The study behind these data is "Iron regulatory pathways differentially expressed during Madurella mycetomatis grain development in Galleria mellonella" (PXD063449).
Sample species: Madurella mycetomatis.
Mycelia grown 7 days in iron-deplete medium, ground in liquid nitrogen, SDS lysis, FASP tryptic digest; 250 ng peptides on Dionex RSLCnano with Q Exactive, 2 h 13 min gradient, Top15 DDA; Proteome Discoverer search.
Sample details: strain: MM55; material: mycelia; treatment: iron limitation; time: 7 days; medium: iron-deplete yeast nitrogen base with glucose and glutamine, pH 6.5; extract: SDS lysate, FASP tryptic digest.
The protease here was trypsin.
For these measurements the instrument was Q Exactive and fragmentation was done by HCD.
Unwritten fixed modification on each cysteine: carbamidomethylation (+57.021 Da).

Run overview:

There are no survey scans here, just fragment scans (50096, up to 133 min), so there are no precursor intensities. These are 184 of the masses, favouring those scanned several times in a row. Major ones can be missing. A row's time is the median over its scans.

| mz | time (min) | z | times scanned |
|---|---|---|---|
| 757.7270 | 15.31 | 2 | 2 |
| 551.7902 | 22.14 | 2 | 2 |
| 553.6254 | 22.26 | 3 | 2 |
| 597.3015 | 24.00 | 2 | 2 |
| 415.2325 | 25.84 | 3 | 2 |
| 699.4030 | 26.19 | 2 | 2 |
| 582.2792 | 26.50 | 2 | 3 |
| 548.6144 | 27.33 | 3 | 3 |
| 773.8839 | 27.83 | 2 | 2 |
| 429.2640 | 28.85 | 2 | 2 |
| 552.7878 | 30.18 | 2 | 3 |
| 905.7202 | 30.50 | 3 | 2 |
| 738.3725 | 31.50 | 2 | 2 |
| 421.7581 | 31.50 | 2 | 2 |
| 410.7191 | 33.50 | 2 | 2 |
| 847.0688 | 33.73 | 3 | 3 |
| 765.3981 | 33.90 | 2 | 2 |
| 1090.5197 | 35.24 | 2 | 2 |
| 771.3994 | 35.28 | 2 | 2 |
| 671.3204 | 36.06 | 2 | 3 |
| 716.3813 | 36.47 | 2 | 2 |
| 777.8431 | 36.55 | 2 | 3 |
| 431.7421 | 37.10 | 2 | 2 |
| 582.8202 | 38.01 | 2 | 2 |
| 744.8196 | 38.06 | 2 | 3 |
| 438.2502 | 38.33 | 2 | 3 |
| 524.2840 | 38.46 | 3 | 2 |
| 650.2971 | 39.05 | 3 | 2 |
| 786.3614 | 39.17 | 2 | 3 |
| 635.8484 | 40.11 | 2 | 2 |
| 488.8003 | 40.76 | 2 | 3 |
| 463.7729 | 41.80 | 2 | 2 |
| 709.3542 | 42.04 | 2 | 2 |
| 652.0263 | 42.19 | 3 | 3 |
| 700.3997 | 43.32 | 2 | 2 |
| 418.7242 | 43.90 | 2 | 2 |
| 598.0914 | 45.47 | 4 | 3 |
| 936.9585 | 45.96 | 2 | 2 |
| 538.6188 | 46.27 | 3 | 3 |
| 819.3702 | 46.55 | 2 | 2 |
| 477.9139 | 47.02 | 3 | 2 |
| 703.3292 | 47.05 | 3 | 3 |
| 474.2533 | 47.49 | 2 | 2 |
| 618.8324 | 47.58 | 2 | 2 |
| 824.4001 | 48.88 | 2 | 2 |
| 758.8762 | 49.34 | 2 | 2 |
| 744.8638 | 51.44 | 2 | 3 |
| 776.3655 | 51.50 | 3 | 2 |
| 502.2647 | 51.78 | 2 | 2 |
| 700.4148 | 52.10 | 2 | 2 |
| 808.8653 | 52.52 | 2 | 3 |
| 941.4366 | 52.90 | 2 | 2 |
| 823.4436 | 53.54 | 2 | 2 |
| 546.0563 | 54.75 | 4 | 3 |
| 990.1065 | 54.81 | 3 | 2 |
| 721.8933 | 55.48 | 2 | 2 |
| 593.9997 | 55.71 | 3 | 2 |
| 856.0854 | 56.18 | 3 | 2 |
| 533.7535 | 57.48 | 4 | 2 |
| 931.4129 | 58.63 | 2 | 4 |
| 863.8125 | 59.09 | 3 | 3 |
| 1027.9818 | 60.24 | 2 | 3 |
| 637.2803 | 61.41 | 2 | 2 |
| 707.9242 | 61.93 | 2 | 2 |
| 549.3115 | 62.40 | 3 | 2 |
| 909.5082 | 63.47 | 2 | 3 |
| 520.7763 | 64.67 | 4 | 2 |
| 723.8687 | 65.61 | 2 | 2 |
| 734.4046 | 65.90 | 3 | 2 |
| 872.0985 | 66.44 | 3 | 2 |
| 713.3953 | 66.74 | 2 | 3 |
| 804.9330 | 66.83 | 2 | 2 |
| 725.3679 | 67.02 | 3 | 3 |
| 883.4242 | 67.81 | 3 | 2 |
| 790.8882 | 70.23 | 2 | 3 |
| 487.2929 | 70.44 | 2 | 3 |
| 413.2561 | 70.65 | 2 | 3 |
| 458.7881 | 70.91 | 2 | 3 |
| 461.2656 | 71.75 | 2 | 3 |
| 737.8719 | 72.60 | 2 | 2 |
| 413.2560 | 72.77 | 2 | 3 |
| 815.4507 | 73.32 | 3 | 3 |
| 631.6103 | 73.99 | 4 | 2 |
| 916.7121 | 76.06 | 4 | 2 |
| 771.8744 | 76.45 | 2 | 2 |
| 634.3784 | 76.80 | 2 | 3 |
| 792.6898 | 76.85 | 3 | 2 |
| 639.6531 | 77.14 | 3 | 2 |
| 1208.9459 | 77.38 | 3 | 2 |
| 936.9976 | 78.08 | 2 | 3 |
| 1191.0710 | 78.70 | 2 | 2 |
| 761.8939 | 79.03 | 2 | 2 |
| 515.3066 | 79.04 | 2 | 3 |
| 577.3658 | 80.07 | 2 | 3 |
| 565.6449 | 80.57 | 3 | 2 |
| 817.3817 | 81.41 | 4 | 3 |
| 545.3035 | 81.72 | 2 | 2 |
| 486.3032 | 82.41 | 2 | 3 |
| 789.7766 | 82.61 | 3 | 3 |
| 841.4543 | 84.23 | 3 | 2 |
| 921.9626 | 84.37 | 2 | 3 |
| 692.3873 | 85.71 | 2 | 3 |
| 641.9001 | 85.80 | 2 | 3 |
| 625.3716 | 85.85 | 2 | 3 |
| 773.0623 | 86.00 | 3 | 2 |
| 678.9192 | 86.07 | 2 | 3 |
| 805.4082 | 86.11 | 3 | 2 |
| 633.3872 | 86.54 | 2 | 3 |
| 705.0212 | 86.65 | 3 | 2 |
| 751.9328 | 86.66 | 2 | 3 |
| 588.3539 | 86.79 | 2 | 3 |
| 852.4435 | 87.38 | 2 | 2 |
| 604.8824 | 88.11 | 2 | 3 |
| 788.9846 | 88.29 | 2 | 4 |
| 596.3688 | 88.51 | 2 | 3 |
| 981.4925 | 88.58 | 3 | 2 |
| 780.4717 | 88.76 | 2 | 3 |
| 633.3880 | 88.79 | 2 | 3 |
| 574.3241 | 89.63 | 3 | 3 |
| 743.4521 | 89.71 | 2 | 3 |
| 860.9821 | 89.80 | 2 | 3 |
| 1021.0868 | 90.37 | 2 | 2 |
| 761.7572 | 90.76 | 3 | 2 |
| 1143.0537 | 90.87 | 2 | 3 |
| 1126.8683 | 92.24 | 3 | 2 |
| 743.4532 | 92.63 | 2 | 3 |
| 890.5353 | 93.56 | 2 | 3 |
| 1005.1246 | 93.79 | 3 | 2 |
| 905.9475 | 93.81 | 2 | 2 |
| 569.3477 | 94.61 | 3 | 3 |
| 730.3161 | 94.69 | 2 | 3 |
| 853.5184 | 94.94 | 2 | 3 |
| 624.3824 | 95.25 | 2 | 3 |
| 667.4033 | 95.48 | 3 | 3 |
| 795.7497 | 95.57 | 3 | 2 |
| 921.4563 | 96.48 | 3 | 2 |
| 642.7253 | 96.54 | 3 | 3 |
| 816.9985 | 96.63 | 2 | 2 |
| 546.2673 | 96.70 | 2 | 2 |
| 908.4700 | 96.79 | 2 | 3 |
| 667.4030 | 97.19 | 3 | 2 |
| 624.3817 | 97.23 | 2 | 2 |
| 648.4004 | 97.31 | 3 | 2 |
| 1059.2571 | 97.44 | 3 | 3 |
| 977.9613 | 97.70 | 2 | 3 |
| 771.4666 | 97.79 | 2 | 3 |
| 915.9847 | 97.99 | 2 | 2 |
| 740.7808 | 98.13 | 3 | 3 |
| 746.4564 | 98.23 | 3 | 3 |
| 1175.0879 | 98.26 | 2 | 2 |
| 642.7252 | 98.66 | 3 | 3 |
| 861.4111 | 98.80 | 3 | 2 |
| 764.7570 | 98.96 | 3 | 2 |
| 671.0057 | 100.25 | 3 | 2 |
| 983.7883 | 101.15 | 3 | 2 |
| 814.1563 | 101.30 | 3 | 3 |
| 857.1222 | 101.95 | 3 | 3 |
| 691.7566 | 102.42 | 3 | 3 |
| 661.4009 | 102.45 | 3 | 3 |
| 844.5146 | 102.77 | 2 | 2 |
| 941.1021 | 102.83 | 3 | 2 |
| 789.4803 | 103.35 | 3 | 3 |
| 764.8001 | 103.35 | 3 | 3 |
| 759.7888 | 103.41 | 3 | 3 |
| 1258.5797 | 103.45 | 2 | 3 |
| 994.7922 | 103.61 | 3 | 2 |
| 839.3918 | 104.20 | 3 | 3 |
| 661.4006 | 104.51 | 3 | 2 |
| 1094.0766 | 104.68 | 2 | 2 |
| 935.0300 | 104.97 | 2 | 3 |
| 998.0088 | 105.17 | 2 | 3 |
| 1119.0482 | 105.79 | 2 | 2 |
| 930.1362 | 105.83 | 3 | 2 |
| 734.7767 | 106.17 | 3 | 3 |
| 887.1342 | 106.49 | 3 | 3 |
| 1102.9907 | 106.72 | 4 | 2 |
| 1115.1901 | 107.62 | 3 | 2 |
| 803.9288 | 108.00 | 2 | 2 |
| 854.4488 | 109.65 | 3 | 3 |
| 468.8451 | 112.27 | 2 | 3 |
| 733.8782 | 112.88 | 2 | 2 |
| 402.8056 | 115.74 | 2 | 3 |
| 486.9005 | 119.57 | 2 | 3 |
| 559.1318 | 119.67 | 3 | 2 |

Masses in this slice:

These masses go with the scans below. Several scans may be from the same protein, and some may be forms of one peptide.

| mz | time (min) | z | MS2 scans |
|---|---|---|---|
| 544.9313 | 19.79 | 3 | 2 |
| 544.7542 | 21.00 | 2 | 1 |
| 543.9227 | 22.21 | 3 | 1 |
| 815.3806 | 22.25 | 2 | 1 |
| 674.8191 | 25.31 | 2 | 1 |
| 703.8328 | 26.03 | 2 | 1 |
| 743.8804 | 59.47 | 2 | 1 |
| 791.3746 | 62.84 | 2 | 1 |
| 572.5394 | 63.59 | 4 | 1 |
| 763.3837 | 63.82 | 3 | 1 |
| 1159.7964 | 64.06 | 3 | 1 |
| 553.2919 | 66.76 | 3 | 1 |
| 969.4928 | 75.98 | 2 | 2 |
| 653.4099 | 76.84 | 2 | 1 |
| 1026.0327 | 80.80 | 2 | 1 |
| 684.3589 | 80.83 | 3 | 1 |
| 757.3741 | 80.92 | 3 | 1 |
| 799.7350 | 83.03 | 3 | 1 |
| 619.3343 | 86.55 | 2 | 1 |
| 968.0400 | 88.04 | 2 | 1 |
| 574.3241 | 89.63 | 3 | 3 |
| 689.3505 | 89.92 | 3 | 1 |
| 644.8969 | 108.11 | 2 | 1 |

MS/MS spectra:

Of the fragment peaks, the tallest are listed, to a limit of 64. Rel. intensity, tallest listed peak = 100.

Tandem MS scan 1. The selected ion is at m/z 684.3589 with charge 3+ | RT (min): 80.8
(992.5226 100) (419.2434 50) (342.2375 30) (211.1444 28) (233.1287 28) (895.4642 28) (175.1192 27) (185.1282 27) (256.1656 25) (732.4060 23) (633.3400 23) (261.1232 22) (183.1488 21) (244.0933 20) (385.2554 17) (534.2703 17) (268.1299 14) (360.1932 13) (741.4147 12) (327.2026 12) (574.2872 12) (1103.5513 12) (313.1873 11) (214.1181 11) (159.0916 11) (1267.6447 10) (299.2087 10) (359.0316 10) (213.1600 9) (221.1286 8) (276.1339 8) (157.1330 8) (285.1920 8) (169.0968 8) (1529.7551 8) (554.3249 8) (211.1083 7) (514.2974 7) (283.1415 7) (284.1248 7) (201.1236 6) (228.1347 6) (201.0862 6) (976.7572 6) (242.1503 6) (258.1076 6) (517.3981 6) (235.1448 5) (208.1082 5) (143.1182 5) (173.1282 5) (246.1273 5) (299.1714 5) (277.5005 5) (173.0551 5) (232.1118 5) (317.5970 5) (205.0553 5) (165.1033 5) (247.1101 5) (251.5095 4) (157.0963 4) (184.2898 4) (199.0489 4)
Match: IAAAVGAETFQPYVVDLMR (0.99)
Source protein: Importin subunit beta-4 (MMYC01_200851, A0A175WGT3)
Marked peaks: 157.0963 -> int VG, 157.1330 -> a2, 175.1192 -> y1, 185.1282 -> b2, 201.0862 -> int AE, 214.1181 -> int AAA, 228.1347 -> int AVG, 233.1287 -> int PY-CO, 242.1503 -> int AAV, 256.1656 -> b3, 258.1076 -> int GAE, 261.1232 -> int PY, 276.1339 -> int FQ, 299.1714 -> int AAVG, 299.2087 -> a4, 313.1873 -> int AAAV, 327.2026 -> b4, 360.1932 -> int PYV, 419.2434 -> y3, 534.2703 -> y4, 554.3249 -> b7, 574.2872 -> int PYVVD, 633.3400 -> y5, 732.4060 -> y6, 895.4642 -> y7, 992.5226 -> y8, 1103.5513 -> y9-NH3, 1267.6447 -> y10

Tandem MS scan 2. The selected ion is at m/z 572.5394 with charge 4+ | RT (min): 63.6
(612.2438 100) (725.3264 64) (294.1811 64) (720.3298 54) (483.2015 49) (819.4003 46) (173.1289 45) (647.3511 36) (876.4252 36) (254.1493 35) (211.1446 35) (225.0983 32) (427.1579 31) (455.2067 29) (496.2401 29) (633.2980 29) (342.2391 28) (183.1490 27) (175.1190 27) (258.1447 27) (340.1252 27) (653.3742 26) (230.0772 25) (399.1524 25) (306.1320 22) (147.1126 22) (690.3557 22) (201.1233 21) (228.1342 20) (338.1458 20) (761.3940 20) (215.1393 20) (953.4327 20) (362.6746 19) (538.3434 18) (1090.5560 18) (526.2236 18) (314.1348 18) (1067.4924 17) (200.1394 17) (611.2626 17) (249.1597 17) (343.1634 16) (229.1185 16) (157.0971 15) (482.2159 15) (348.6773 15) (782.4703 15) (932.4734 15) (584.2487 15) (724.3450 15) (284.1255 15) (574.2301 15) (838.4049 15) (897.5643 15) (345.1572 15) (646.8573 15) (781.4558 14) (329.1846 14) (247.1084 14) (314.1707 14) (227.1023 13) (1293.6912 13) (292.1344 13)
Match: QYAHELIDNIGTLVSHSDFK (0.90)
Source protein: Importin subunit beta-4 (MMYC01_200851, A0A175WGT3)
Marked peaks: 147.1126 -> y1, 200.1394 -> int NI-CO, 201.1233 -> int ID-CO, 215.1393 -> int TL, 225.0983 -> int SH, 228.1342 -> int NI, 229.1185 -> int ID, 230.0772 -> int DN, 294.1811 -> y2, 306.1320 -> b5-H2O++, 338.1458 -> int AHE, 340.1252 -> int HSD, 343.1634 -> int IDN, 345.1572 -> b3-H2O, 362.6746 -> b6-H2O++, 427.1579 -> int SHSD, 482.2159 -> b4-H2O, 483.2015 -> b4-NH3, 496.2401 -> y4, 611.2626 -> b5-H2O, 612.2438 -> b5-NH3, 633.2980 -> y5, 720.3298 -> y6, 724.3450 -> b6-H2O, 725.3264 -> b6-NH3, 819.4003 -> y7, 838.4049 -> b7-NH3, 953.4327 -> b8-NH3, 1090.5560 -> y10

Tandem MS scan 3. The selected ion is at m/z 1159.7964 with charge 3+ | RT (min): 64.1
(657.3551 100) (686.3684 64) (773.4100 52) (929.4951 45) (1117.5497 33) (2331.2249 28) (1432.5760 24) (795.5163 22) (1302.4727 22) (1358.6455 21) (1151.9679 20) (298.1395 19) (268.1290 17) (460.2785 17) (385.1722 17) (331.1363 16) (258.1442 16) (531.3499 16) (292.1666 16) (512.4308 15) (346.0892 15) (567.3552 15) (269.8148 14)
Match: IKSADDEADWMDDDEDDDYDGMGVSPEALEK with an M+1 precursor (0.60)
Source protein: Importin subunit beta-4 (MMYC01_200851, A0A175WGT3), if the peptide is right
Marked peaks: 258.1442 -> b5++, 298.1395 -> int PEA, 346.0892 -> int DDD, 385.1722 -> int SPEA, 460.2785 -> y4, 686.3684 -> y6, 773.4100 -> y7, 929.4951 -> y9, 1117.5497 -> y11

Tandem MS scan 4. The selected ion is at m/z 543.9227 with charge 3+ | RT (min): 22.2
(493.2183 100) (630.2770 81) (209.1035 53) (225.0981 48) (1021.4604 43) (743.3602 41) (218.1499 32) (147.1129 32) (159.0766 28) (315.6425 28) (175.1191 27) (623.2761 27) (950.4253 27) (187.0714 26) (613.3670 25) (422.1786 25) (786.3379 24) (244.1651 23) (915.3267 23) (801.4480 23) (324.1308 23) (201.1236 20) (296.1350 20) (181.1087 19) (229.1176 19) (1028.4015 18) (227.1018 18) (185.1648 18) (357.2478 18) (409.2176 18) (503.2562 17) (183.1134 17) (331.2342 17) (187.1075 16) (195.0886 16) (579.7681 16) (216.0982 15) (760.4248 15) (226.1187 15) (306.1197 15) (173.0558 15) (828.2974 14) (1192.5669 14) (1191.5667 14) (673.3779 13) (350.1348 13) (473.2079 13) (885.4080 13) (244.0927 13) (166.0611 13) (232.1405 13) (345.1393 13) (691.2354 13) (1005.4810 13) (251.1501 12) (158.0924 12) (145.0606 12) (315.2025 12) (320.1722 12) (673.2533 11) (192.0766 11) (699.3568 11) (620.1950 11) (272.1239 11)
Match: GDVISHACDTQDIAK (0.99)
Source protein: Importin subunit beta-4 (MMYC01_200851, A0A175WGT3)
Marked peaks: 145.0606 -> a2, 147.1129 -> y1, 173.0558 -> b2, 201.1236 -> y2-NH3, 218.1499 -> y2, 272.1239 -> b3, 331.2342 -> y3, 579.7681 -> y10++, 623.2761 -> y11++, 950.4253 -> y8, 1021.4604 -> y9

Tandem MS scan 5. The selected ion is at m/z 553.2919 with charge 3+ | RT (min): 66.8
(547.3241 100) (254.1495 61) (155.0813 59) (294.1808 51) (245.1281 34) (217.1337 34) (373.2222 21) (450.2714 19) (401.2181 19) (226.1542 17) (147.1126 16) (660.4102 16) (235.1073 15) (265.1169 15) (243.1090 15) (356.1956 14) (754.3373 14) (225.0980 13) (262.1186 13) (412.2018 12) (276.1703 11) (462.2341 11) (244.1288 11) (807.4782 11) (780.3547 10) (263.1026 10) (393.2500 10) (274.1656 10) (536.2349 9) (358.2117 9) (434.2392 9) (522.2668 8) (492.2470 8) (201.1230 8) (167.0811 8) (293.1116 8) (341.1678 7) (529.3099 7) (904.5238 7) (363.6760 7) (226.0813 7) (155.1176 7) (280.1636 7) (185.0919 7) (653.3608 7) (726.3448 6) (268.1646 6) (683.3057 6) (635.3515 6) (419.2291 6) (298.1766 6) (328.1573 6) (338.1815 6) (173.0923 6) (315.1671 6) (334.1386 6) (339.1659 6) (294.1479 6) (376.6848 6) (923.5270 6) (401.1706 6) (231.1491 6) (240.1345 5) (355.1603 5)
Match: YEKDFAPFLPGVFK (0.99)
Source protein: Importin subunit beta-4 (MMYC01_200851, A0A175WGT3)
Marked peaks: 147.1126 -> y1, 254.1495 -> int PGV, 265.1169 -> a2, 268.1646 -> int LPG, 274.1656 -> y5++, 276.1703 -> y2-H2O, 293.1116 -> b2, 294.1808 -> y2, 334.1386 -> int DFA, 358.2117 -> int PFL, 393.2500 -> y3, 401.2181 -> int PGVF, 450.2714 -> y4, 462.2341 -> int KDFA, 536.2349 -> b4, 547.3241 -> y5, 660.4102 -> y6, 683.3057 -> b5, 726.3448 -> a6, 754.3373 -> b6, 807.4782 -> y7, 904.5238 -> y8

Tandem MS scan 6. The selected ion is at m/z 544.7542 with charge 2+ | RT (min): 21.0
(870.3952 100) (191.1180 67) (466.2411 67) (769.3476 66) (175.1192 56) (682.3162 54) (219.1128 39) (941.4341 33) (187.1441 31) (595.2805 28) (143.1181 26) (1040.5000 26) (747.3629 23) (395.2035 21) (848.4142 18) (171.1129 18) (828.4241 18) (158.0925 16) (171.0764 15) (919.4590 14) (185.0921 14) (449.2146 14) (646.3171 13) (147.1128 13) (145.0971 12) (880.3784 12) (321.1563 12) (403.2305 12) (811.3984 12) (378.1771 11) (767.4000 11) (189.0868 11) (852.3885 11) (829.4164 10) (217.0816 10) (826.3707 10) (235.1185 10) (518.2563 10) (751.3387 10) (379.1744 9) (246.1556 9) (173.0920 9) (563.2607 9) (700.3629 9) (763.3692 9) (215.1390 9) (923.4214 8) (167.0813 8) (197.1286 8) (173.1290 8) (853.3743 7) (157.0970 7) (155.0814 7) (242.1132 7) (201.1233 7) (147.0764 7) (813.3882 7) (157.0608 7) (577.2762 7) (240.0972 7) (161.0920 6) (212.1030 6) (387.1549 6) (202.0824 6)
Match: FATSSEAGYR (0.99)
Source protein: Importin subunit beta-4 (MMYC01_200851, A0A175WGT3)
Marked peaks: 145.0971 -> int AT-CO, 155.0814 -> int AT-H2O, 158.0925 -> y1-NH3, 161.0920 -> int TS-CO, 171.0764 -> int TS-H2O, 173.0920 -> int AT, 175.1192 -> y1, 189.0868 -> int TS, 191.1180 -> a2, 217.0816 -> int SE, 219.1128 -> b2, 321.1563 -> y2-NH3, 378.1771 -> y3-NH3, 395.2035 -> y3, 449.2146 -> y4-NH3, 466.2411 -> y4, 577.2762 -> y5-H2O, 595.2805 -> y5, 682.3162 -> y6, 769.3476 -> y7, 852.3885 -> y8-H2O, 853.3743 -> y8-NH3, 870.3952 -> y8, 923.4214 -> y9-H2O, 941.4341 -> y9

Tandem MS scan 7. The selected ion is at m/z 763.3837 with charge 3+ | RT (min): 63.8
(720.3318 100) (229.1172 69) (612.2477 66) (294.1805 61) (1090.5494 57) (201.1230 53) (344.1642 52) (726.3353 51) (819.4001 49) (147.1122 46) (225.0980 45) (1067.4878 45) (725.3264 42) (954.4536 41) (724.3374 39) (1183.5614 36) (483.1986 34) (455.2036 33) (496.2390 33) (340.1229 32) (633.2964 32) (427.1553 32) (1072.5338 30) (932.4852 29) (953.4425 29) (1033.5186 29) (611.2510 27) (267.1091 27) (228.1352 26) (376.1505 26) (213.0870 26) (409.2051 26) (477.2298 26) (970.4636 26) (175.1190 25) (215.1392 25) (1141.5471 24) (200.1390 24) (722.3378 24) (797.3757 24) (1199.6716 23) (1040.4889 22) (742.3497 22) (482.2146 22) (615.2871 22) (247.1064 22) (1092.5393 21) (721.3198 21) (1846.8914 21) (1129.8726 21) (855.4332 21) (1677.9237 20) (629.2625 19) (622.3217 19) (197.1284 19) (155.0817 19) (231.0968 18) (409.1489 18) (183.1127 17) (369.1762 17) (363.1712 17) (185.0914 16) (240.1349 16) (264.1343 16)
Match: QYAHELIDNIGTLVSHSDFK with an M+1 precursor (0.99)
Source protein: Importin subunit beta-4 (MMYC01_200851, A0A175WGT3)
Marked peaks: 147.1122 -> y1, 197.1284 -> int TL-H2O, 200.1390 -> int NI-CO, 201.1230 -> int ID-CO, 215.1392 -> int TL, 225.0980 -> int SH, 228.1352 -> int NI, 229.1172 -> int ID, 264.1343 -> a2, 267.1091 -> int HE, 294.1805 -> y2, 340.1229 -> int HSD, 363.1712 -> b3, 409.2051 -> y3, 427.1553 -> int SHSD, 477.2298 -> b8-NH3++, 482.2146 -> b4-H2O, 483.1986 -> b4-NH3, 496.2390 -> y4, 611.2510 -> b5-H2O, 612.2477 -> b5-NH3, 615.2871 -> y5-H2O, 629.2625 -> b5, 633.2964 -> y5, 720.3318 -> y6, 724.3374 -> b6-H2O, 725.3264 -> b6-NH3, 726.3353 -> b6-NH3 iso1, 742.3497 -> b6, 819.4001 -> y7, 855.4332 -> b7, 932.4852 -> y8, 953.4425 -> b8-NH3, 954.4536 -> b8-NH3 iso1, 970.4636 -> b8, 1033.5186 -> y9, 1067.4878 -> b9-NH3, 1072.5338 -> y10-H2O, 1090.5494 -> y10

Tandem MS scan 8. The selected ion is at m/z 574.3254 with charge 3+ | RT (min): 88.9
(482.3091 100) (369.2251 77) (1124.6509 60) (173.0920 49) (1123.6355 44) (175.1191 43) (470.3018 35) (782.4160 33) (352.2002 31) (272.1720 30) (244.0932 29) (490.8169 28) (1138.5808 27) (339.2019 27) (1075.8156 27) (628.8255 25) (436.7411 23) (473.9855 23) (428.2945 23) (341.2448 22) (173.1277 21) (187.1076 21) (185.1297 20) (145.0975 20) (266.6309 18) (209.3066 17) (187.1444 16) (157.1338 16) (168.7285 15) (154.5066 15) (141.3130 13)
Match: TALALLDQLANDLPPR (0.99)
Source protein: Importin subunit beta-4 (MMYC01_200851, A0A175WGT3)
Marked peaks: 145.0975 -> a2, 157.1338 -> int AL-CO, 173.0920 -> b2, 175.1191 -> y1, 185.1297 -> int AL, 244.0932 -> int DQ, 272.1720 -> y2, 339.2019 -> b4-H2O, 352.2002 -> y3-NH3, 369.2251 -> y3, 470.3018 -> b5, 482.3091 -> y4, 782.4160 -> y7, 1138.5808 -> y10

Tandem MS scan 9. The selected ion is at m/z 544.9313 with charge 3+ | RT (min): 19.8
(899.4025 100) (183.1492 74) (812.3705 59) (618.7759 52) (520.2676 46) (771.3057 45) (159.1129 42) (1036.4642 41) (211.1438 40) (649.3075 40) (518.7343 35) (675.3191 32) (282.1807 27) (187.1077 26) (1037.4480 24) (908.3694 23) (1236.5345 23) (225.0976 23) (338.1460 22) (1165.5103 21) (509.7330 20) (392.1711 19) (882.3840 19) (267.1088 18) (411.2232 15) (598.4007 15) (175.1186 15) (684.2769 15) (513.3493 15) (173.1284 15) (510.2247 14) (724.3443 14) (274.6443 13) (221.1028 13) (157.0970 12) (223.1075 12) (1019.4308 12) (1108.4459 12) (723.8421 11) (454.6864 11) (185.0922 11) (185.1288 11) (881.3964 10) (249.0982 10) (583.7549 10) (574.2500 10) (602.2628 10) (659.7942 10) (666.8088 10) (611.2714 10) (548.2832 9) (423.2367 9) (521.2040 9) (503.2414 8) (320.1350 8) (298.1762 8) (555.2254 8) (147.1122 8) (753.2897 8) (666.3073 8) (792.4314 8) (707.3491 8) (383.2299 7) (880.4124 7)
Match: VSPLAEHSYEGCRK (0.99)
Source protein: Importin subunit beta-4 (MMYC01_200851, A0A175WGT3)
Marked peaks: 147.1122 -> y1, 157.0970 -> int SP-CO, 159.1129 -> a2, 183.1492 -> int PL-CO, 185.0922 -> int SP, 185.1288 -> int LA, 187.1077 -> b2, 211.1438 -> int PL, 225.0976 -> int HS, 249.0982 -> int EH-H2O, 267.1088 -> int EH, 282.1807 -> int PLA, 298.1762 -> int SPL, 320.1350 -> int AEH-H2O, 338.1460 -> int AEH, 411.2232 -> int PLAE, 503.2414 -> y4-NH3, 509.7330 -> y8-H2O++, 510.2247 -> y8-NH3++, 518.7343 -> y8++, 520.2676 -> y4, 548.2832 -> int PLAEH, 574.2500 -> y9-H2O++, 618.7759 -> y10++, 649.3075 -> y5, 666.3073 -> y11-H2O++, 666.8088 -> y11-NH3++, 675.3191 -> y11++, 723.8421 -> y12++, 724.3443 -> y12++ iso1, 812.3705 -> y6, 881.3964 -> y7-H2O, 882.3840 -> y7-NH3, 899.4025 -> y7, 1019.4308 -> y8-NH3, 1036.4642 -> y8, 1165.5103 -> y9, 1236.5345 -> y10

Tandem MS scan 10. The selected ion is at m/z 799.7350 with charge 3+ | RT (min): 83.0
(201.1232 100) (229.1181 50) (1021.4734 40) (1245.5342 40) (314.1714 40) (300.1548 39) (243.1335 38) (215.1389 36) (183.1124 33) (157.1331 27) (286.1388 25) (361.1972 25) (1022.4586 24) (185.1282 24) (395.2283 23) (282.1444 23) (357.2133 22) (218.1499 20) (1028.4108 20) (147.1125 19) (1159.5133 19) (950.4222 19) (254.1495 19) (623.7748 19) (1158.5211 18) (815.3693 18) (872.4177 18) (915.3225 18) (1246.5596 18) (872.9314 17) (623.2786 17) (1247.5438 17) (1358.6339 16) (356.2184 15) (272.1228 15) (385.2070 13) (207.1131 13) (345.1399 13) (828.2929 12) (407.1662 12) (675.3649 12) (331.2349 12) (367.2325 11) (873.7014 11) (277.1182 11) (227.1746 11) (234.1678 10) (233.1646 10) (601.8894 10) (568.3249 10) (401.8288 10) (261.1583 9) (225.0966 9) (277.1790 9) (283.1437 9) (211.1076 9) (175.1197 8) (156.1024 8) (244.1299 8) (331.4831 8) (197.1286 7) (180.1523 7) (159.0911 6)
Compared with scan 4, the neutral mass is about 767.44 Da heavier. Recurring here: scan 4's y1, y2, y3, y8 and y11++.
Match: EVAIEILGDVISHACDTQDIAK (0.99)
Source protein: Importin subunit beta-4 (MMYC01_200851, A0A175WGT3)
Marked peaks: 147.1125 -> y1, 201.1232 -> a2, 211.1076 -> b2-H2O, 218.1499 -> y2, 229.1181 -> b2, 272.1228 -> int GDV, 282.1444 -> b3-H2O, 286.1388 -> int LGD, 300.1548 -> b3, 314.1714 -> int AIE, 331.2349 -> y3, 345.1399 -> int DTQ, 356.2184 -> int IEI, 385.2070 -> int LGDV, 395.2283 -> b4-H2O, 623.2786 -> y11++, 623.7748 -> y11++ iso1, 675.3649 -> y6, 950.4222 -> y8, 1158.5211 -> y10, 1358.6339 -> y12

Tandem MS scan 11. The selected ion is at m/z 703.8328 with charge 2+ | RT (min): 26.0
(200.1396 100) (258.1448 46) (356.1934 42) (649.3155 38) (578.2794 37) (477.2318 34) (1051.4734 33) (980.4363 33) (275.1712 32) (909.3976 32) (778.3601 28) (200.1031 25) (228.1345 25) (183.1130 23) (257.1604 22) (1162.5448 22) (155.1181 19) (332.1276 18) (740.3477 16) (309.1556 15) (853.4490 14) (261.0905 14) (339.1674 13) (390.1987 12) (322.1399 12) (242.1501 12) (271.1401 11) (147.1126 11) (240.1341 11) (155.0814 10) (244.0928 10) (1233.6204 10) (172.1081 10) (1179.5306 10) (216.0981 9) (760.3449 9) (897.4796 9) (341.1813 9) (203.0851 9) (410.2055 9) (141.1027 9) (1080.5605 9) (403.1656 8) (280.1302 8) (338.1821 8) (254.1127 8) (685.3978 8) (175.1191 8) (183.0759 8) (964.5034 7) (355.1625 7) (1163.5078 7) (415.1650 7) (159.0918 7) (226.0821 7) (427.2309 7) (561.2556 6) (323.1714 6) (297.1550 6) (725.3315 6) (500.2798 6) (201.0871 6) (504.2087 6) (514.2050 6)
Match: NLQAAMEATSDQK (0.99)
Source protein: Importin subunit beta-4 (MMYC01_200851, A0A175WGT3)
Marked peaks: 147.1126 -> y1, 172.1081 -> int QA-CO, 183.0759 -> int EA-H2O, 200.1031 -> int QA, 200.1396 -> a2, 201.0871 -> int EA, 203.0851 -> int AM, 216.0981 -> int DQ-CO, 228.1345 -> b2, 242.1501 -> int LQ, 244.0928 -> int DQ, 257.1604 -> y2-H2O, 258.1448 -> y2-NH3, 261.0905 -> int ME, 271.1401 -> int QAA, 275.1712 -> y2, 332.1276 -> int AME, 338.1821 -> b3-H2O, 339.1674 -> b3-NH3, 356.1934 -> b3, 390.1987 -> y3, 403.1656 -> int AAME, 410.2055 -> b4-NH3, 427.2309 -> b4, 477.2318 -> y4, 561.2556 -> y5-NH3, 578.2794 -> y5, 649.3155 -> y6, 740.3477 -> b7-H2O, 760.3449 -> y7-H2O, 778.3601 -> y7, 909.3976 -> y8, 980.4363 -> y9, 1051.4734 -> y10, 1179.5306 -> y11

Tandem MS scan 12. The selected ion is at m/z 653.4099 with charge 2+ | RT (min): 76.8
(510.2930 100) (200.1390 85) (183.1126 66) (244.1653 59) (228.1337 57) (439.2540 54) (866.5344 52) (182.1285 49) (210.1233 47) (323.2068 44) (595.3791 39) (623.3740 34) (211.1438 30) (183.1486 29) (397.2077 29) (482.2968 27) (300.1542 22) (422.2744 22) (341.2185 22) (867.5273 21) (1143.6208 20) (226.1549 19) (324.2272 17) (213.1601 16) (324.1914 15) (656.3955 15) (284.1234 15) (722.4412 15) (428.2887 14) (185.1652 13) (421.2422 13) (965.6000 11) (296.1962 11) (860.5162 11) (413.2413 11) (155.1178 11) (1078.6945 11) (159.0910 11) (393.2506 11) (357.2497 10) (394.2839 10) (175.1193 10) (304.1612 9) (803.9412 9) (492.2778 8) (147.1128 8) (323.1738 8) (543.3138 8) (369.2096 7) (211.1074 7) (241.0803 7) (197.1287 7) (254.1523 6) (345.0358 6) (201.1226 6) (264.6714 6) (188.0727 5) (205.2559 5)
Match: QVIVPLLDALPK (0.99)
Source protein: Importin subunit beta-4 (MMYC01_200851, A0A175WGT3)
Marked peaks: 147.1128 -> y1, 200.1390 -> a2, 210.1233 -> b2-H2O, 211.1074 -> b2-NH3, 226.1549 -> y2-H2O, 228.1337 -> b2, 244.1653 -> y2, 300.1542 -> int LDA, 323.2068 -> b3-H2O, 324.1914 -> b3-NH3, 324.2272 -> int PLL, 341.2185 -> b3, 357.2497 -> y3, 397.2077 -> int DALP, 413.2413 -> int LLDA, 422.2744 -> b4-H2O, 428.2887 -> y4, 439.2540 -> int PLLD, 510.2930 -> int PLLDA, 543.3138 -> y5, 623.3740 -> int PLLDAL, 656.3955 -> y6, 860.5162 -> b8-H2O, 866.5344 -> y8, 965.6000 -> y9, 1078.6945 -> y10

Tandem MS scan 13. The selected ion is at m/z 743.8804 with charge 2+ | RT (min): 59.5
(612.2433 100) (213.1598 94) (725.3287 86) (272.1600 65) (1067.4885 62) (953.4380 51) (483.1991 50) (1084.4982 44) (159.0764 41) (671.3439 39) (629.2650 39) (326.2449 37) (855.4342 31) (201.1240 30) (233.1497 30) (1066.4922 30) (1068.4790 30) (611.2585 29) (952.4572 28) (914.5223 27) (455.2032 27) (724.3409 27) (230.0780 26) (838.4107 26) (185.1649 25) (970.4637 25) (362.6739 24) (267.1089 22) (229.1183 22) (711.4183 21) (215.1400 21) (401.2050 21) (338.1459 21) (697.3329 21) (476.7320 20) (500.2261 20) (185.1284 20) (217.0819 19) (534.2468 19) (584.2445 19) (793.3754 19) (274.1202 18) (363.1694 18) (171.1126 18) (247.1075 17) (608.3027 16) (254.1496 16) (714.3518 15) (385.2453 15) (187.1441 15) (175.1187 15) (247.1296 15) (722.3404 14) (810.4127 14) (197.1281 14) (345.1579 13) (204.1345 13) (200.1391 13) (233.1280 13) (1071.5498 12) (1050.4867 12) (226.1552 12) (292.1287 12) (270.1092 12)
Match: QYAHELIDNIGTL (0.99)
Source protein: Importin subunit beta-4 (MMYC01_200851, A0A175WGT3)
Marked peaks: 159.0764 -> int GT, 171.1126 -> int IG, 201.1240 -> int ID-CO, 215.1400 -> y2-H2O, 229.1183 -> int ID, 230.0780 -> int DN, 233.1497 -> y2, 267.1089 -> int HE, 272.1600 -> y3-H2O, 274.1202 -> b2-H2O, 292.1287 -> b2, 338.1459 -> int AHE, 345.1579 -> b3-H2O, 362.6739 -> b6-H2O++, 363.1694 -> b3, 385.2453 -> y4-H2O, 476.7320 -> b8-H2O++, 483.1991 -> b4-NH3, 500.2261 -> b4, 534.2468 -> b9-NH3++, 611.2585 -> b5-H2O, 612.2433 -> b5-NH3, 629.2650 -> b5, 671.3439 -> y12-NH3++, 724.3409 -> b6-H2O, 725.3287 -> b6-NH3, 838.4107 -> b7-NH3, 855.4342 -> b7, 952.4572 -> b8-H2O, 953.4380 -> b8-NH3, 970.4637 -> b8, 1066.4922 -> b9-H2O, 1067.4885 -> b9-NH3, 1084.4982 -> b9

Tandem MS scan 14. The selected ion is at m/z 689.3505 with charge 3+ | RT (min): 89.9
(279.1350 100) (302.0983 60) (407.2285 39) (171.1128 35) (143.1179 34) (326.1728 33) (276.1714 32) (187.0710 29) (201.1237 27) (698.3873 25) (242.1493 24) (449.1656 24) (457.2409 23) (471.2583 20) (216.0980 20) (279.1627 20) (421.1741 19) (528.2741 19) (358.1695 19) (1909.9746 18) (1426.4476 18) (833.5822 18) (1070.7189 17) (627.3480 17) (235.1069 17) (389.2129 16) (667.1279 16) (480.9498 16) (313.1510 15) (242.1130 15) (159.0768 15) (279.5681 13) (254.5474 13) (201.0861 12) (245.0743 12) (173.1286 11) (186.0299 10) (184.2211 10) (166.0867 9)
Match: VAASGALGAIAESLGEDFKPY (0.90)
Source protein: Importin subunit beta-4 (MMYC01_200851, A0A175WGT3)
Marked peaks: 143.1179 -> a2, 171.1128 -> b2, 216.0980 -> int ASG, 242.1493 -> b3, 279.1350 -> y2, 302.0983 -> int GED, 407.2285 -> y3, 449.1656 -> int GEDF, 457.2409 -> b6, 627.3480 -> b8, 698.3873 -> b9

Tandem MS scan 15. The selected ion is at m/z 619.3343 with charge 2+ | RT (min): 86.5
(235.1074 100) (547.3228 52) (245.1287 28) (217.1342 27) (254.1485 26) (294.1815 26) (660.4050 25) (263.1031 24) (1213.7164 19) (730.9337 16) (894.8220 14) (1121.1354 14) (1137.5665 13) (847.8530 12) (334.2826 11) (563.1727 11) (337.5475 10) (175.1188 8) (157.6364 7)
Compared with scan 5, the neutral mass is about 420.20 Da lighter. Shared peaks include scan 5's y2, y5 and y6. Shifted by that mass: scan 5's b5 to 263.1031 (b2 here).
Match: DFAPFLPGVFK (0.90)
Source protein: Importin subunit beta-4 (MMYC01_200851, A0A175WGT3)
Marked peaks: 217.1342 -> int PF-CO, 235.1074 -> a2, 245.1287 -> int PF, 254.1485 -> int PGV, 263.1031 -> b2, 294.1815 -> y2, 547.3228 -> y5, 660.4050 -> y6

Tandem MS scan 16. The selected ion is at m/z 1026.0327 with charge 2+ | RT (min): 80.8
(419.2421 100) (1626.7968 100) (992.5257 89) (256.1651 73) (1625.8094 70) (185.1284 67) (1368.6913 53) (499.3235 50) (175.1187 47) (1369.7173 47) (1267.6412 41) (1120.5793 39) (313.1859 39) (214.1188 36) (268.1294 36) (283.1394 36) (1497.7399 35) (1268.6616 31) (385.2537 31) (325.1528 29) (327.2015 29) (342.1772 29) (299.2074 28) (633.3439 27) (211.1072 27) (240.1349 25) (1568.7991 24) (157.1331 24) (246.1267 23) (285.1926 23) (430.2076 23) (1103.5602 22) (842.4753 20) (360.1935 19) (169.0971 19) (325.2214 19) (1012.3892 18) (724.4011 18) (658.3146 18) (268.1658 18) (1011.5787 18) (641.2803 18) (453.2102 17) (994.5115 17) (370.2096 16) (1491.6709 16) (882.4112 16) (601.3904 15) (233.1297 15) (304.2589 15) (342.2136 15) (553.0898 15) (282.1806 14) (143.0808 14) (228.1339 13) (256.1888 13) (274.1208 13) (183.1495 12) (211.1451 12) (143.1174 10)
The same neutral mass as scan 1, at another charge and at about the same time. Recurring here: scan 1's b2, b3, b4, y1, y3, y5, y8 and y10.
Match: IAAAVGAETFQPYVVDLMR (0.99)
Source protein: Importin subunit beta-4 (MMYC01_200851, A0A175WGT3)
Marked peaks: 143.0808 -> int AA, 157.1331 -> a2, 175.1187 -> y1, 185.1284 -> b2, 214.1188 -> int AAA, 228.1339 -> int AVG, 256.1651 -> b3, 299.2074 -> a4, 313.1859 -> int AAAV, 327.2015 -> b4, 360.1935 -> int PYV, 419.2421 -> y3, 633.3439 -> y5, 992.5257 -> y8, 1103.5602 -> y9-NH3, 1120.5793 -> y9, 1267.6412 -> y10, 1368.6913 -> y11, 1497.7399 -> y12, 1625.8094 -> y14

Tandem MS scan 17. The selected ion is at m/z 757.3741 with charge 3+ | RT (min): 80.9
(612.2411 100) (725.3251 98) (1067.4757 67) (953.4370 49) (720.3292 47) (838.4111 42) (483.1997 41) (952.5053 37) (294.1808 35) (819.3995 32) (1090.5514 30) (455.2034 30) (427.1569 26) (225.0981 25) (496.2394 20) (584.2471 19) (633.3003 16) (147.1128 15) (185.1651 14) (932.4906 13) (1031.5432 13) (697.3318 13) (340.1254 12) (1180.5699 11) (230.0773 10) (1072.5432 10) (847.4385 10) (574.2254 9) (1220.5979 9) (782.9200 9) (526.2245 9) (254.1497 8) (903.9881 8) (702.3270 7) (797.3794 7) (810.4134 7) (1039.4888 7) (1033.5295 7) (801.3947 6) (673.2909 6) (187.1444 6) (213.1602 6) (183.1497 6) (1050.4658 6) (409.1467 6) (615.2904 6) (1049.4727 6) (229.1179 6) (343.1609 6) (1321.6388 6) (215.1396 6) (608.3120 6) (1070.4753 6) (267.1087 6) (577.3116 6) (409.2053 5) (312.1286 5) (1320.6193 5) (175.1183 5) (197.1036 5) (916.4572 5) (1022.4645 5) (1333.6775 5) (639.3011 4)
Relative to scan 2, this peptide measures about 17.03 Da lighter. Recurring here: that scan's y1, y2, y4, y5, y6, y7 and y10.
Match: [Gln->pyro-Glu]-QYAHELIDNIGTLVSHSDFK (0.99)
Source protein: Importin subunit beta-4 (MMYC01_200851, A0A175WGT3)
Marked peaks: 147.1128 -> y1, 185.1651 -> int LV-CO, 187.1444 -> int TL-CO, 197.1036 -> int SH-CO, 213.1602 -> int LV, 215.1396 -> int TL, 225.0981 -> int SH, 229.1179 -> int ID, 230.0773 -> int DN, 267.1087 -> int HE, 294.1808 -> y2, 312.1286 -> int SHS, 340.1254 -> int HSD, 343.1609 -> int IDN, 409.2053 -> y3, 427.1569 -> int SHSD, 455.2034 -> a4, 483.1997 -> b4, 496.2394 -> y4, 584.2471 -> a5, 612.2411 -> b5, 615.2904 -> y5-H2O, 633.3003 -> y5, 697.3318 -> a6, 702.3270 -> y6-H2O, 720.3292 -> y6, 725.3251 -> b6, 801.3947 -> y7-H2O, 810.4134 -> b15-H2O++, 819.3995 -> y7, 838.4111 -> b7, 932.4906 -> y8, 953.4370 -> b8, 1033.5295 -> y9, 1039.4888 -> a9, 1049.4727 -> b9-H2O, 1067.4757 -> b9, 1072.5432 -> y10-H2O, 1090.5514 -> y10, 1180.5699 -> b10, 1320.6193 -> b12-H2O

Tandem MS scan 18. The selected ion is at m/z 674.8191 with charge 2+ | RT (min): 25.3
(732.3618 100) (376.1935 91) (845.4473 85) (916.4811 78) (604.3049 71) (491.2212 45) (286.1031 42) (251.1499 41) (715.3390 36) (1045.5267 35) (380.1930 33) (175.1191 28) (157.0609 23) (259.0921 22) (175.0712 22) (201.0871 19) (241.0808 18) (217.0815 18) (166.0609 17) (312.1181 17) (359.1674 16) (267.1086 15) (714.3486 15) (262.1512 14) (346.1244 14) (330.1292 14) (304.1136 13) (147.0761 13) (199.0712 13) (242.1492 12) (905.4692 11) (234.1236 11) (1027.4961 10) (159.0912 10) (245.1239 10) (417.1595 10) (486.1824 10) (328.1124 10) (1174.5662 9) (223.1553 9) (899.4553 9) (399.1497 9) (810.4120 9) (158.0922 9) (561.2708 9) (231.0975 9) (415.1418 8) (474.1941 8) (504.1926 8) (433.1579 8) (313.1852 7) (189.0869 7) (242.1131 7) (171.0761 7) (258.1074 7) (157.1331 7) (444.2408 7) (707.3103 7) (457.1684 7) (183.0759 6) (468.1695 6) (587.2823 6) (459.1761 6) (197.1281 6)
Match: SSEEALQLDNSR (0.99)
Source protein: Importin subunit beta-4 (MMYC01_200851, A0A175WGT3)
Marked peaks: 147.0761 -> a2, 157.0609 -> b2-H2O, 158.0922 -> y1-NH3, 175.0712 -> b2, 175.1191 -> y1, 183.0759 -> int EA-H2O, 189.0869 -> int SE-CO, 199.0712 -> int SE-H2O, 201.0871 -> int EA, 217.0815 -> int SE, 231.0975 -> int EE-CO, 241.0808 -> int EE-H2O, 242.1492 -> int LQ, 245.1239 -> y2-NH3, 259.0921 -> int EE, 262.1512 -> y2, 286.1031 -> b3-H2O, 304.1136 -> b3, 312.1181 -> int EEA-H2O, 313.1852 -> int ALQ, 328.1124 -> int SEE-H2O, 330.1292 -> int EEA, 346.1244 -> int SEE, 359.1674 -> y3-NH3, 376.1935 -> y3, 415.1418 -> b4-H2O, 417.1595 -> int SEEA, 433.1579 -> b4, 474.1941 -> y4-NH3, 486.1824 -> b5-H2O, 491.2212 -> y4, 504.1926 -> b5, 587.2823 -> y5-NH3, 604.3049 -> y5, 714.3486 -> y6-H2O, 715.3390 -> y6-NH3, 732.3618 -> y6, 845.4473 -> y7, 899.4553 -> y8-NH3, 916.4811 -> y8, 1045.5267 -> y9, 1174.5662 -> y10

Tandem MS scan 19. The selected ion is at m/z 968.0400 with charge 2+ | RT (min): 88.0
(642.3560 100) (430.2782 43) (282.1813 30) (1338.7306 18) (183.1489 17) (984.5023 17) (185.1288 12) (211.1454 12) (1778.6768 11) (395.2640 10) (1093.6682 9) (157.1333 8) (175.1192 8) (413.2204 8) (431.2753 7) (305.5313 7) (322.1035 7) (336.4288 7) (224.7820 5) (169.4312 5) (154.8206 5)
Match: AIMPLAIQLLNDPDVGVR (0.90)
Source protein: Importin subunit beta-4 (MMYC01_200851, A0A175WGT3)
Marked peaks: 157.1333 -> a2, 175.1192 -> y1, 183.1489 -> int PL-CO, 185.1288 -> b2, 211.1454 -> int PL, 282.1813 -> int PLA, 395.2640 -> int PLAI, 413.2204 -> b4, 430.2782 -> y4, 642.3560 -> y6, 984.5023 -> y9, 1338.7306 -> y12

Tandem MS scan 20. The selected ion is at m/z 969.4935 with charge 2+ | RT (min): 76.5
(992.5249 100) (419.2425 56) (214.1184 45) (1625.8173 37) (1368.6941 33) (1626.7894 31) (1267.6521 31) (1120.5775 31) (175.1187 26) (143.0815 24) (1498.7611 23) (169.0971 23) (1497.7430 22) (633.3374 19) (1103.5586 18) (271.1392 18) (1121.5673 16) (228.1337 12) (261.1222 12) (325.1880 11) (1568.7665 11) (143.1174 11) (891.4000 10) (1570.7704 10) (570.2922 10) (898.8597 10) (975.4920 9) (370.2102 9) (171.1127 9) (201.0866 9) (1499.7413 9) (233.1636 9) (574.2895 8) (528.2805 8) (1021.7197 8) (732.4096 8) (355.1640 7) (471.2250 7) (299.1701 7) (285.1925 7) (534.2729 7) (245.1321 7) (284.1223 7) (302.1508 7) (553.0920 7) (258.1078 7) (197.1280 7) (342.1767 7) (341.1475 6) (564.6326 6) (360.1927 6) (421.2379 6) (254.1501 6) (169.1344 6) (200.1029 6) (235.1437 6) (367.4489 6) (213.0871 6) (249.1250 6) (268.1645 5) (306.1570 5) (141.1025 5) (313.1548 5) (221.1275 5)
Relative to scan 16, the neutral mass is about 113.08 Da lighter. Recurring here: scan 16's y3, y5, y8, y9, y10, y11, y12 and y14. Moved by the same mass: that scan's b3 to 143.0815 (b2 here), b4 to 214.1184 (b3 here).
Match: AAAVGAETFQPYVVDLMR (0.99)
Source protein: Importin subunit beta-4 (MMYC01_200851, A0A175WGT3)
Marked peaks: 143.0815 -> b2, 143.1174 -> int AV-CO, 171.1127 -> int AV, 175.1187 -> y1, 201.0866 -> int AE, 214.1184 -> b3, 221.1275 -> int TF-CO, 228.1337 -> int AVG, 245.1321 -> int LM, 249.1250 -> int TF, 258.1078 -> int GAE, 261.1222 -> int PY, 299.1701 -> int AAVG, 306.1570 -> y2, 360.1927 -> int PYV, 370.2102 -> b5, 419.2425 -> y3, 534.2729 -> y4, 570.2922 -> b7, 574.2895 -> int PYVVD, 633.3374 -> y5, 732.4096 -> y6, 975.4920 -> y8-NH3, 992.5249 -> y8, 1103.5586 -> y9-NH3, 1120.5775 -> y9, 1267.6521 -> y10, 1368.6941 -> y11, 1497.7430 -> y12, 1568.7665 -> y13, 1625.8173 -> y14

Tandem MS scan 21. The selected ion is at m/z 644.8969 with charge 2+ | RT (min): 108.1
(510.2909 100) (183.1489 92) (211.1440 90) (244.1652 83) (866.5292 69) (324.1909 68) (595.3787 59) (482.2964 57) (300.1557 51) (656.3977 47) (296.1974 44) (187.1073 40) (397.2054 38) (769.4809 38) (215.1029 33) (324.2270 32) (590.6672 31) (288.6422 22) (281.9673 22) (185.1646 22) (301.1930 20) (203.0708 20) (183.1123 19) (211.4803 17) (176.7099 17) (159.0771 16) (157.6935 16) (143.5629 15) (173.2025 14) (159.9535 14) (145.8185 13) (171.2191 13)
Compared with scan 12, this peptide measures about 17.03 Da lighter. Shared peaks include that scan's y2, y6 and y8. Shifted by that mass: scan 12's b3 to 324.1909.
Match: [Gln->pyro-Glu]-QVIVPLLDALPK (0.90)
Source protein: Importin subunit beta-4 (MMYC01_200851, A0A175WGT3)
Marked peaks: 183.1123 -> a2, 244.1652 -> y2, 296.1974 -> a3, 300.1557 -> int LDA, 324.1909 -> b3, 324.2270 -> int PLL, 397.2054 -> int DALP, 510.2909 -> int PLLDA, 656.3977 -> y6, 769.4809 -> y7, 866.5292 -> y8

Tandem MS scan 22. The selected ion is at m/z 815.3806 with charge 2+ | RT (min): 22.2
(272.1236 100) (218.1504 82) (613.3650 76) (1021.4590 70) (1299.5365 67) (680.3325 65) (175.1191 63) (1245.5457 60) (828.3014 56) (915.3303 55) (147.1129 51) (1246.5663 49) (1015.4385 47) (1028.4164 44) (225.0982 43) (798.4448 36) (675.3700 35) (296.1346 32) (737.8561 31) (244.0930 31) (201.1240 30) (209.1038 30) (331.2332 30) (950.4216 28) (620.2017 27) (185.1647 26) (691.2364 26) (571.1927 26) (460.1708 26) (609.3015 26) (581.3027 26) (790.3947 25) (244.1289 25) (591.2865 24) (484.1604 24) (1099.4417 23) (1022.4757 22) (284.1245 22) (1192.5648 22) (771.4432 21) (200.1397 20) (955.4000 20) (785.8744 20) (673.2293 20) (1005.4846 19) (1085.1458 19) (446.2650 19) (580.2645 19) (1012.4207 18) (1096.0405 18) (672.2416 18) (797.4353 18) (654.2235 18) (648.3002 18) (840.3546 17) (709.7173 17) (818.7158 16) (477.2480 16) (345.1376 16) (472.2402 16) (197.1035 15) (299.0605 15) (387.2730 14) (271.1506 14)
The same neutral mass as scan 4, in a different charge state and at about the same time. The peaks in common include scan 4's b3, y1, y2, y3, y8 and y9.
Match: GDVISHACDTQDIAK (0.99)
Source protein: Importin subunit beta-4 (MMYC01_200851, A0A175WGT3)
Marked peaks: 147.1129 -> y1, 200.1397 -> y2-H2O, 201.1240 -> y2-NH3, 218.1504 -> y2, 244.1289 -> a3, 272.1236 -> b3, 296.1346 -> int SHA, 331.2332 -> y3, 345.1376 -> int DTQ, 446.2650 -> y4, 460.1708 -> int DTQD, 472.2402 -> b5, 484.1604 -> int HACD, 581.3027 -> a6, 591.2865 -> b6-H2O, 609.3015 -> b6, 675.3700 -> y6, 680.3325 -> b7, 790.3947 -> y7, 840.3546 -> b8, 950.4216 -> y8, 955.4000 -> b9, 1021.4590 -> y9, 1245.5457 -> y11, 1299.5365 -> b12

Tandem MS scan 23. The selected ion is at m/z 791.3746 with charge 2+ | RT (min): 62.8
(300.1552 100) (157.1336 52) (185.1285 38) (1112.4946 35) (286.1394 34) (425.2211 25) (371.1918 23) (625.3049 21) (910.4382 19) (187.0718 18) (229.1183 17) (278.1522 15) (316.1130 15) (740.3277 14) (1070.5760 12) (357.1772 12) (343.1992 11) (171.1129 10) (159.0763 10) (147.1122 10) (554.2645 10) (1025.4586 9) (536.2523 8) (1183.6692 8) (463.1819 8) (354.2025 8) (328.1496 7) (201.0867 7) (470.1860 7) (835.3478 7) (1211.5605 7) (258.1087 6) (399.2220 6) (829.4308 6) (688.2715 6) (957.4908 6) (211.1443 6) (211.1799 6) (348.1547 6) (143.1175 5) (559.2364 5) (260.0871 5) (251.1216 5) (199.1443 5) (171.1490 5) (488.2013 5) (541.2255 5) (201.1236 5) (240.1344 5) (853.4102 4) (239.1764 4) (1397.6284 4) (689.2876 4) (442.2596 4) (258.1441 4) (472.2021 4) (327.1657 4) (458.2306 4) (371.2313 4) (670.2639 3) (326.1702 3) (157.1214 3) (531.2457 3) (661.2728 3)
Match: ALDAVSDGLDAEFMK (0.99)
Source protein: Importin subunit beta-4 (MMYC01_200851, A0A175WGT3)
Marked peaks: 143.1175 -> int AV-CO, 147.1122 -> y1, 157.1336 -> a2, 159.0763 -> int DA-CO, 171.1129 -> int AV, 185.1285 -> b2, 187.0718 -> int DA, 201.0867 -> int AE, 201.1236 -> int LD-CO, 229.1183 -> int LD, 240.1344 -> int AVS-H2O, 258.1441 -> int AVS, 260.0871 -> int SDG, 278.1522 -> y2, 286.1394 -> int DAV, 300.1552 -> b3, 316.1130 -> int DAE, 343.1992 -> a4, 348.1547 -> int AEF, 357.1772 -> int GLDA, 371.1918 -> b4, 399.2220 -> int LDAV, 425.2211 -> y3, 463.1819 -> int DAEF, 536.2523 -> y4-H2O, 554.2645 -> y4, 625.3049 -> y5, 740.3277 -> y6, 853.4102 -> y7, 910.4382 -> y8, 1025.4586 -> y9, 1112.4946 -> y10, 1211.5605 -> y11, 1397.6284 -> y13

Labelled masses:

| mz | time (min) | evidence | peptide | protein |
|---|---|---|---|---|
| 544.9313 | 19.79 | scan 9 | VSPLAEHSYEGCRK | Importin subunit beta-4 (A0A175WGT3) |
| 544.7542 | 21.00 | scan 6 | FATSSEAGYR | Importin subunit beta-4 (A0A175WGT3) |
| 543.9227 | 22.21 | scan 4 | GDVISHACDTQDIAK | Importin subunit beta-4 (A0A175WGT3) |
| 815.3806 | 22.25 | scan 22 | GDVISHACDTQDIAK | Importin subunit beta-4 (A0A175WGT3) |
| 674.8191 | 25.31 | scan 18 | SSEEALQLDNSR | Importin subunit beta-4 (A0A175WGT3) |
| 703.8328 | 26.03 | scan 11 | NLQAAMEATSDQK | Importin subunit beta-4 (A0A175WGT3) |
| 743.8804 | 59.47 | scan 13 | QYAHELIDNIGTL | Importin subunit beta-4 (A0A175WGT3) |
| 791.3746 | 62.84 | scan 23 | ALDAVSDGLDAEFMK | Importin subunit beta-4 (A0A175WGT3) |
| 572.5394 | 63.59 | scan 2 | QYAHELIDNIGTLVSHSDFK | Importin subunit beta-4 (A0A175WGT3) |
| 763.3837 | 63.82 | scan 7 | QYAHELIDNIGTLVSHSDFK with an M+1 precursor | Importin subunit beta-4 (A0A175WGT3) |
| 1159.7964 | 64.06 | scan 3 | IKSADDEADWMDDDEDDDYDGMGVSPEALEK with an M+1 precursor (uncertain) | Importin subunit beta-4 (A0A175WGT3), if the peptide is right |
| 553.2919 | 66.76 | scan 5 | YEKDFAPFLPGVFK | Importin subunit beta-4 (A0A175WGT3) |
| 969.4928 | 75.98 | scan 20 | AAAVGAETFQPYVVDLMR | Importin subunit beta-4 (A0A175WGT3) |
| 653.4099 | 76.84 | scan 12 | QVIVPLLDALPK | Importin subunit beta-4 (A0A175WGT3) |
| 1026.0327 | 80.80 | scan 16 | IAAAVGAETFQPYVVDLMR | Importin subunit beta-4 (A0A175WGT3) |
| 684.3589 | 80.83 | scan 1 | IAAAVGAETFQPYVVDLMR | Importin subunit beta-4 (A0A175WGT3) |
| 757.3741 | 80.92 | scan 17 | [Gln->pyro-Glu]-QYAHELIDNIGTLVSHSDFK | Importin subunit beta-4 (A0A175WGT3) |
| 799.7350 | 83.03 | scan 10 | EVAIEILGDVISHACDTQDIAK | Importin subunit beta-4 (A0A175WGT3) |
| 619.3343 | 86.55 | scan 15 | DFAPFLPGVFK | Importin subunit beta-4 (A0A175WGT3) |
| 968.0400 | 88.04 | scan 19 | AIMPLAIQLLNDPDVGVR | Importin subunit beta-4 (A0A175WGT3) |
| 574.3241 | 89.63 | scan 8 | TALALLDQLANDLPPR | Importin subunit beta-4 (A0A175WGT3) |
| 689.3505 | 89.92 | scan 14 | VAASGALGAIAESLGEDFKPY | Importin subunit beta-4 (A0A175WGT3) |
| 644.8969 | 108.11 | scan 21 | [Gln->pyro-Glu]-QVIVPLLDALPK | Importin subunit beta-4 (A0A175WGT3) |

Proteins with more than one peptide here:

- Scans 1, 2, 4, 5, 6, 7, 8, 9, 10, 11, 12, 13, 14, 15, 16, 17, 18, 19, 20, 21, 22 and 23: 17 peptides of Importin subunit beta-4 (MMYC01_200851, A0A175WGT3). These scans cover residues 324-361, 385-402, 434-446, 461-495, 498-518, 552-582, 598-611, 682-703 and 712-725 of its 1096 residues. Scan 3 may belong here too.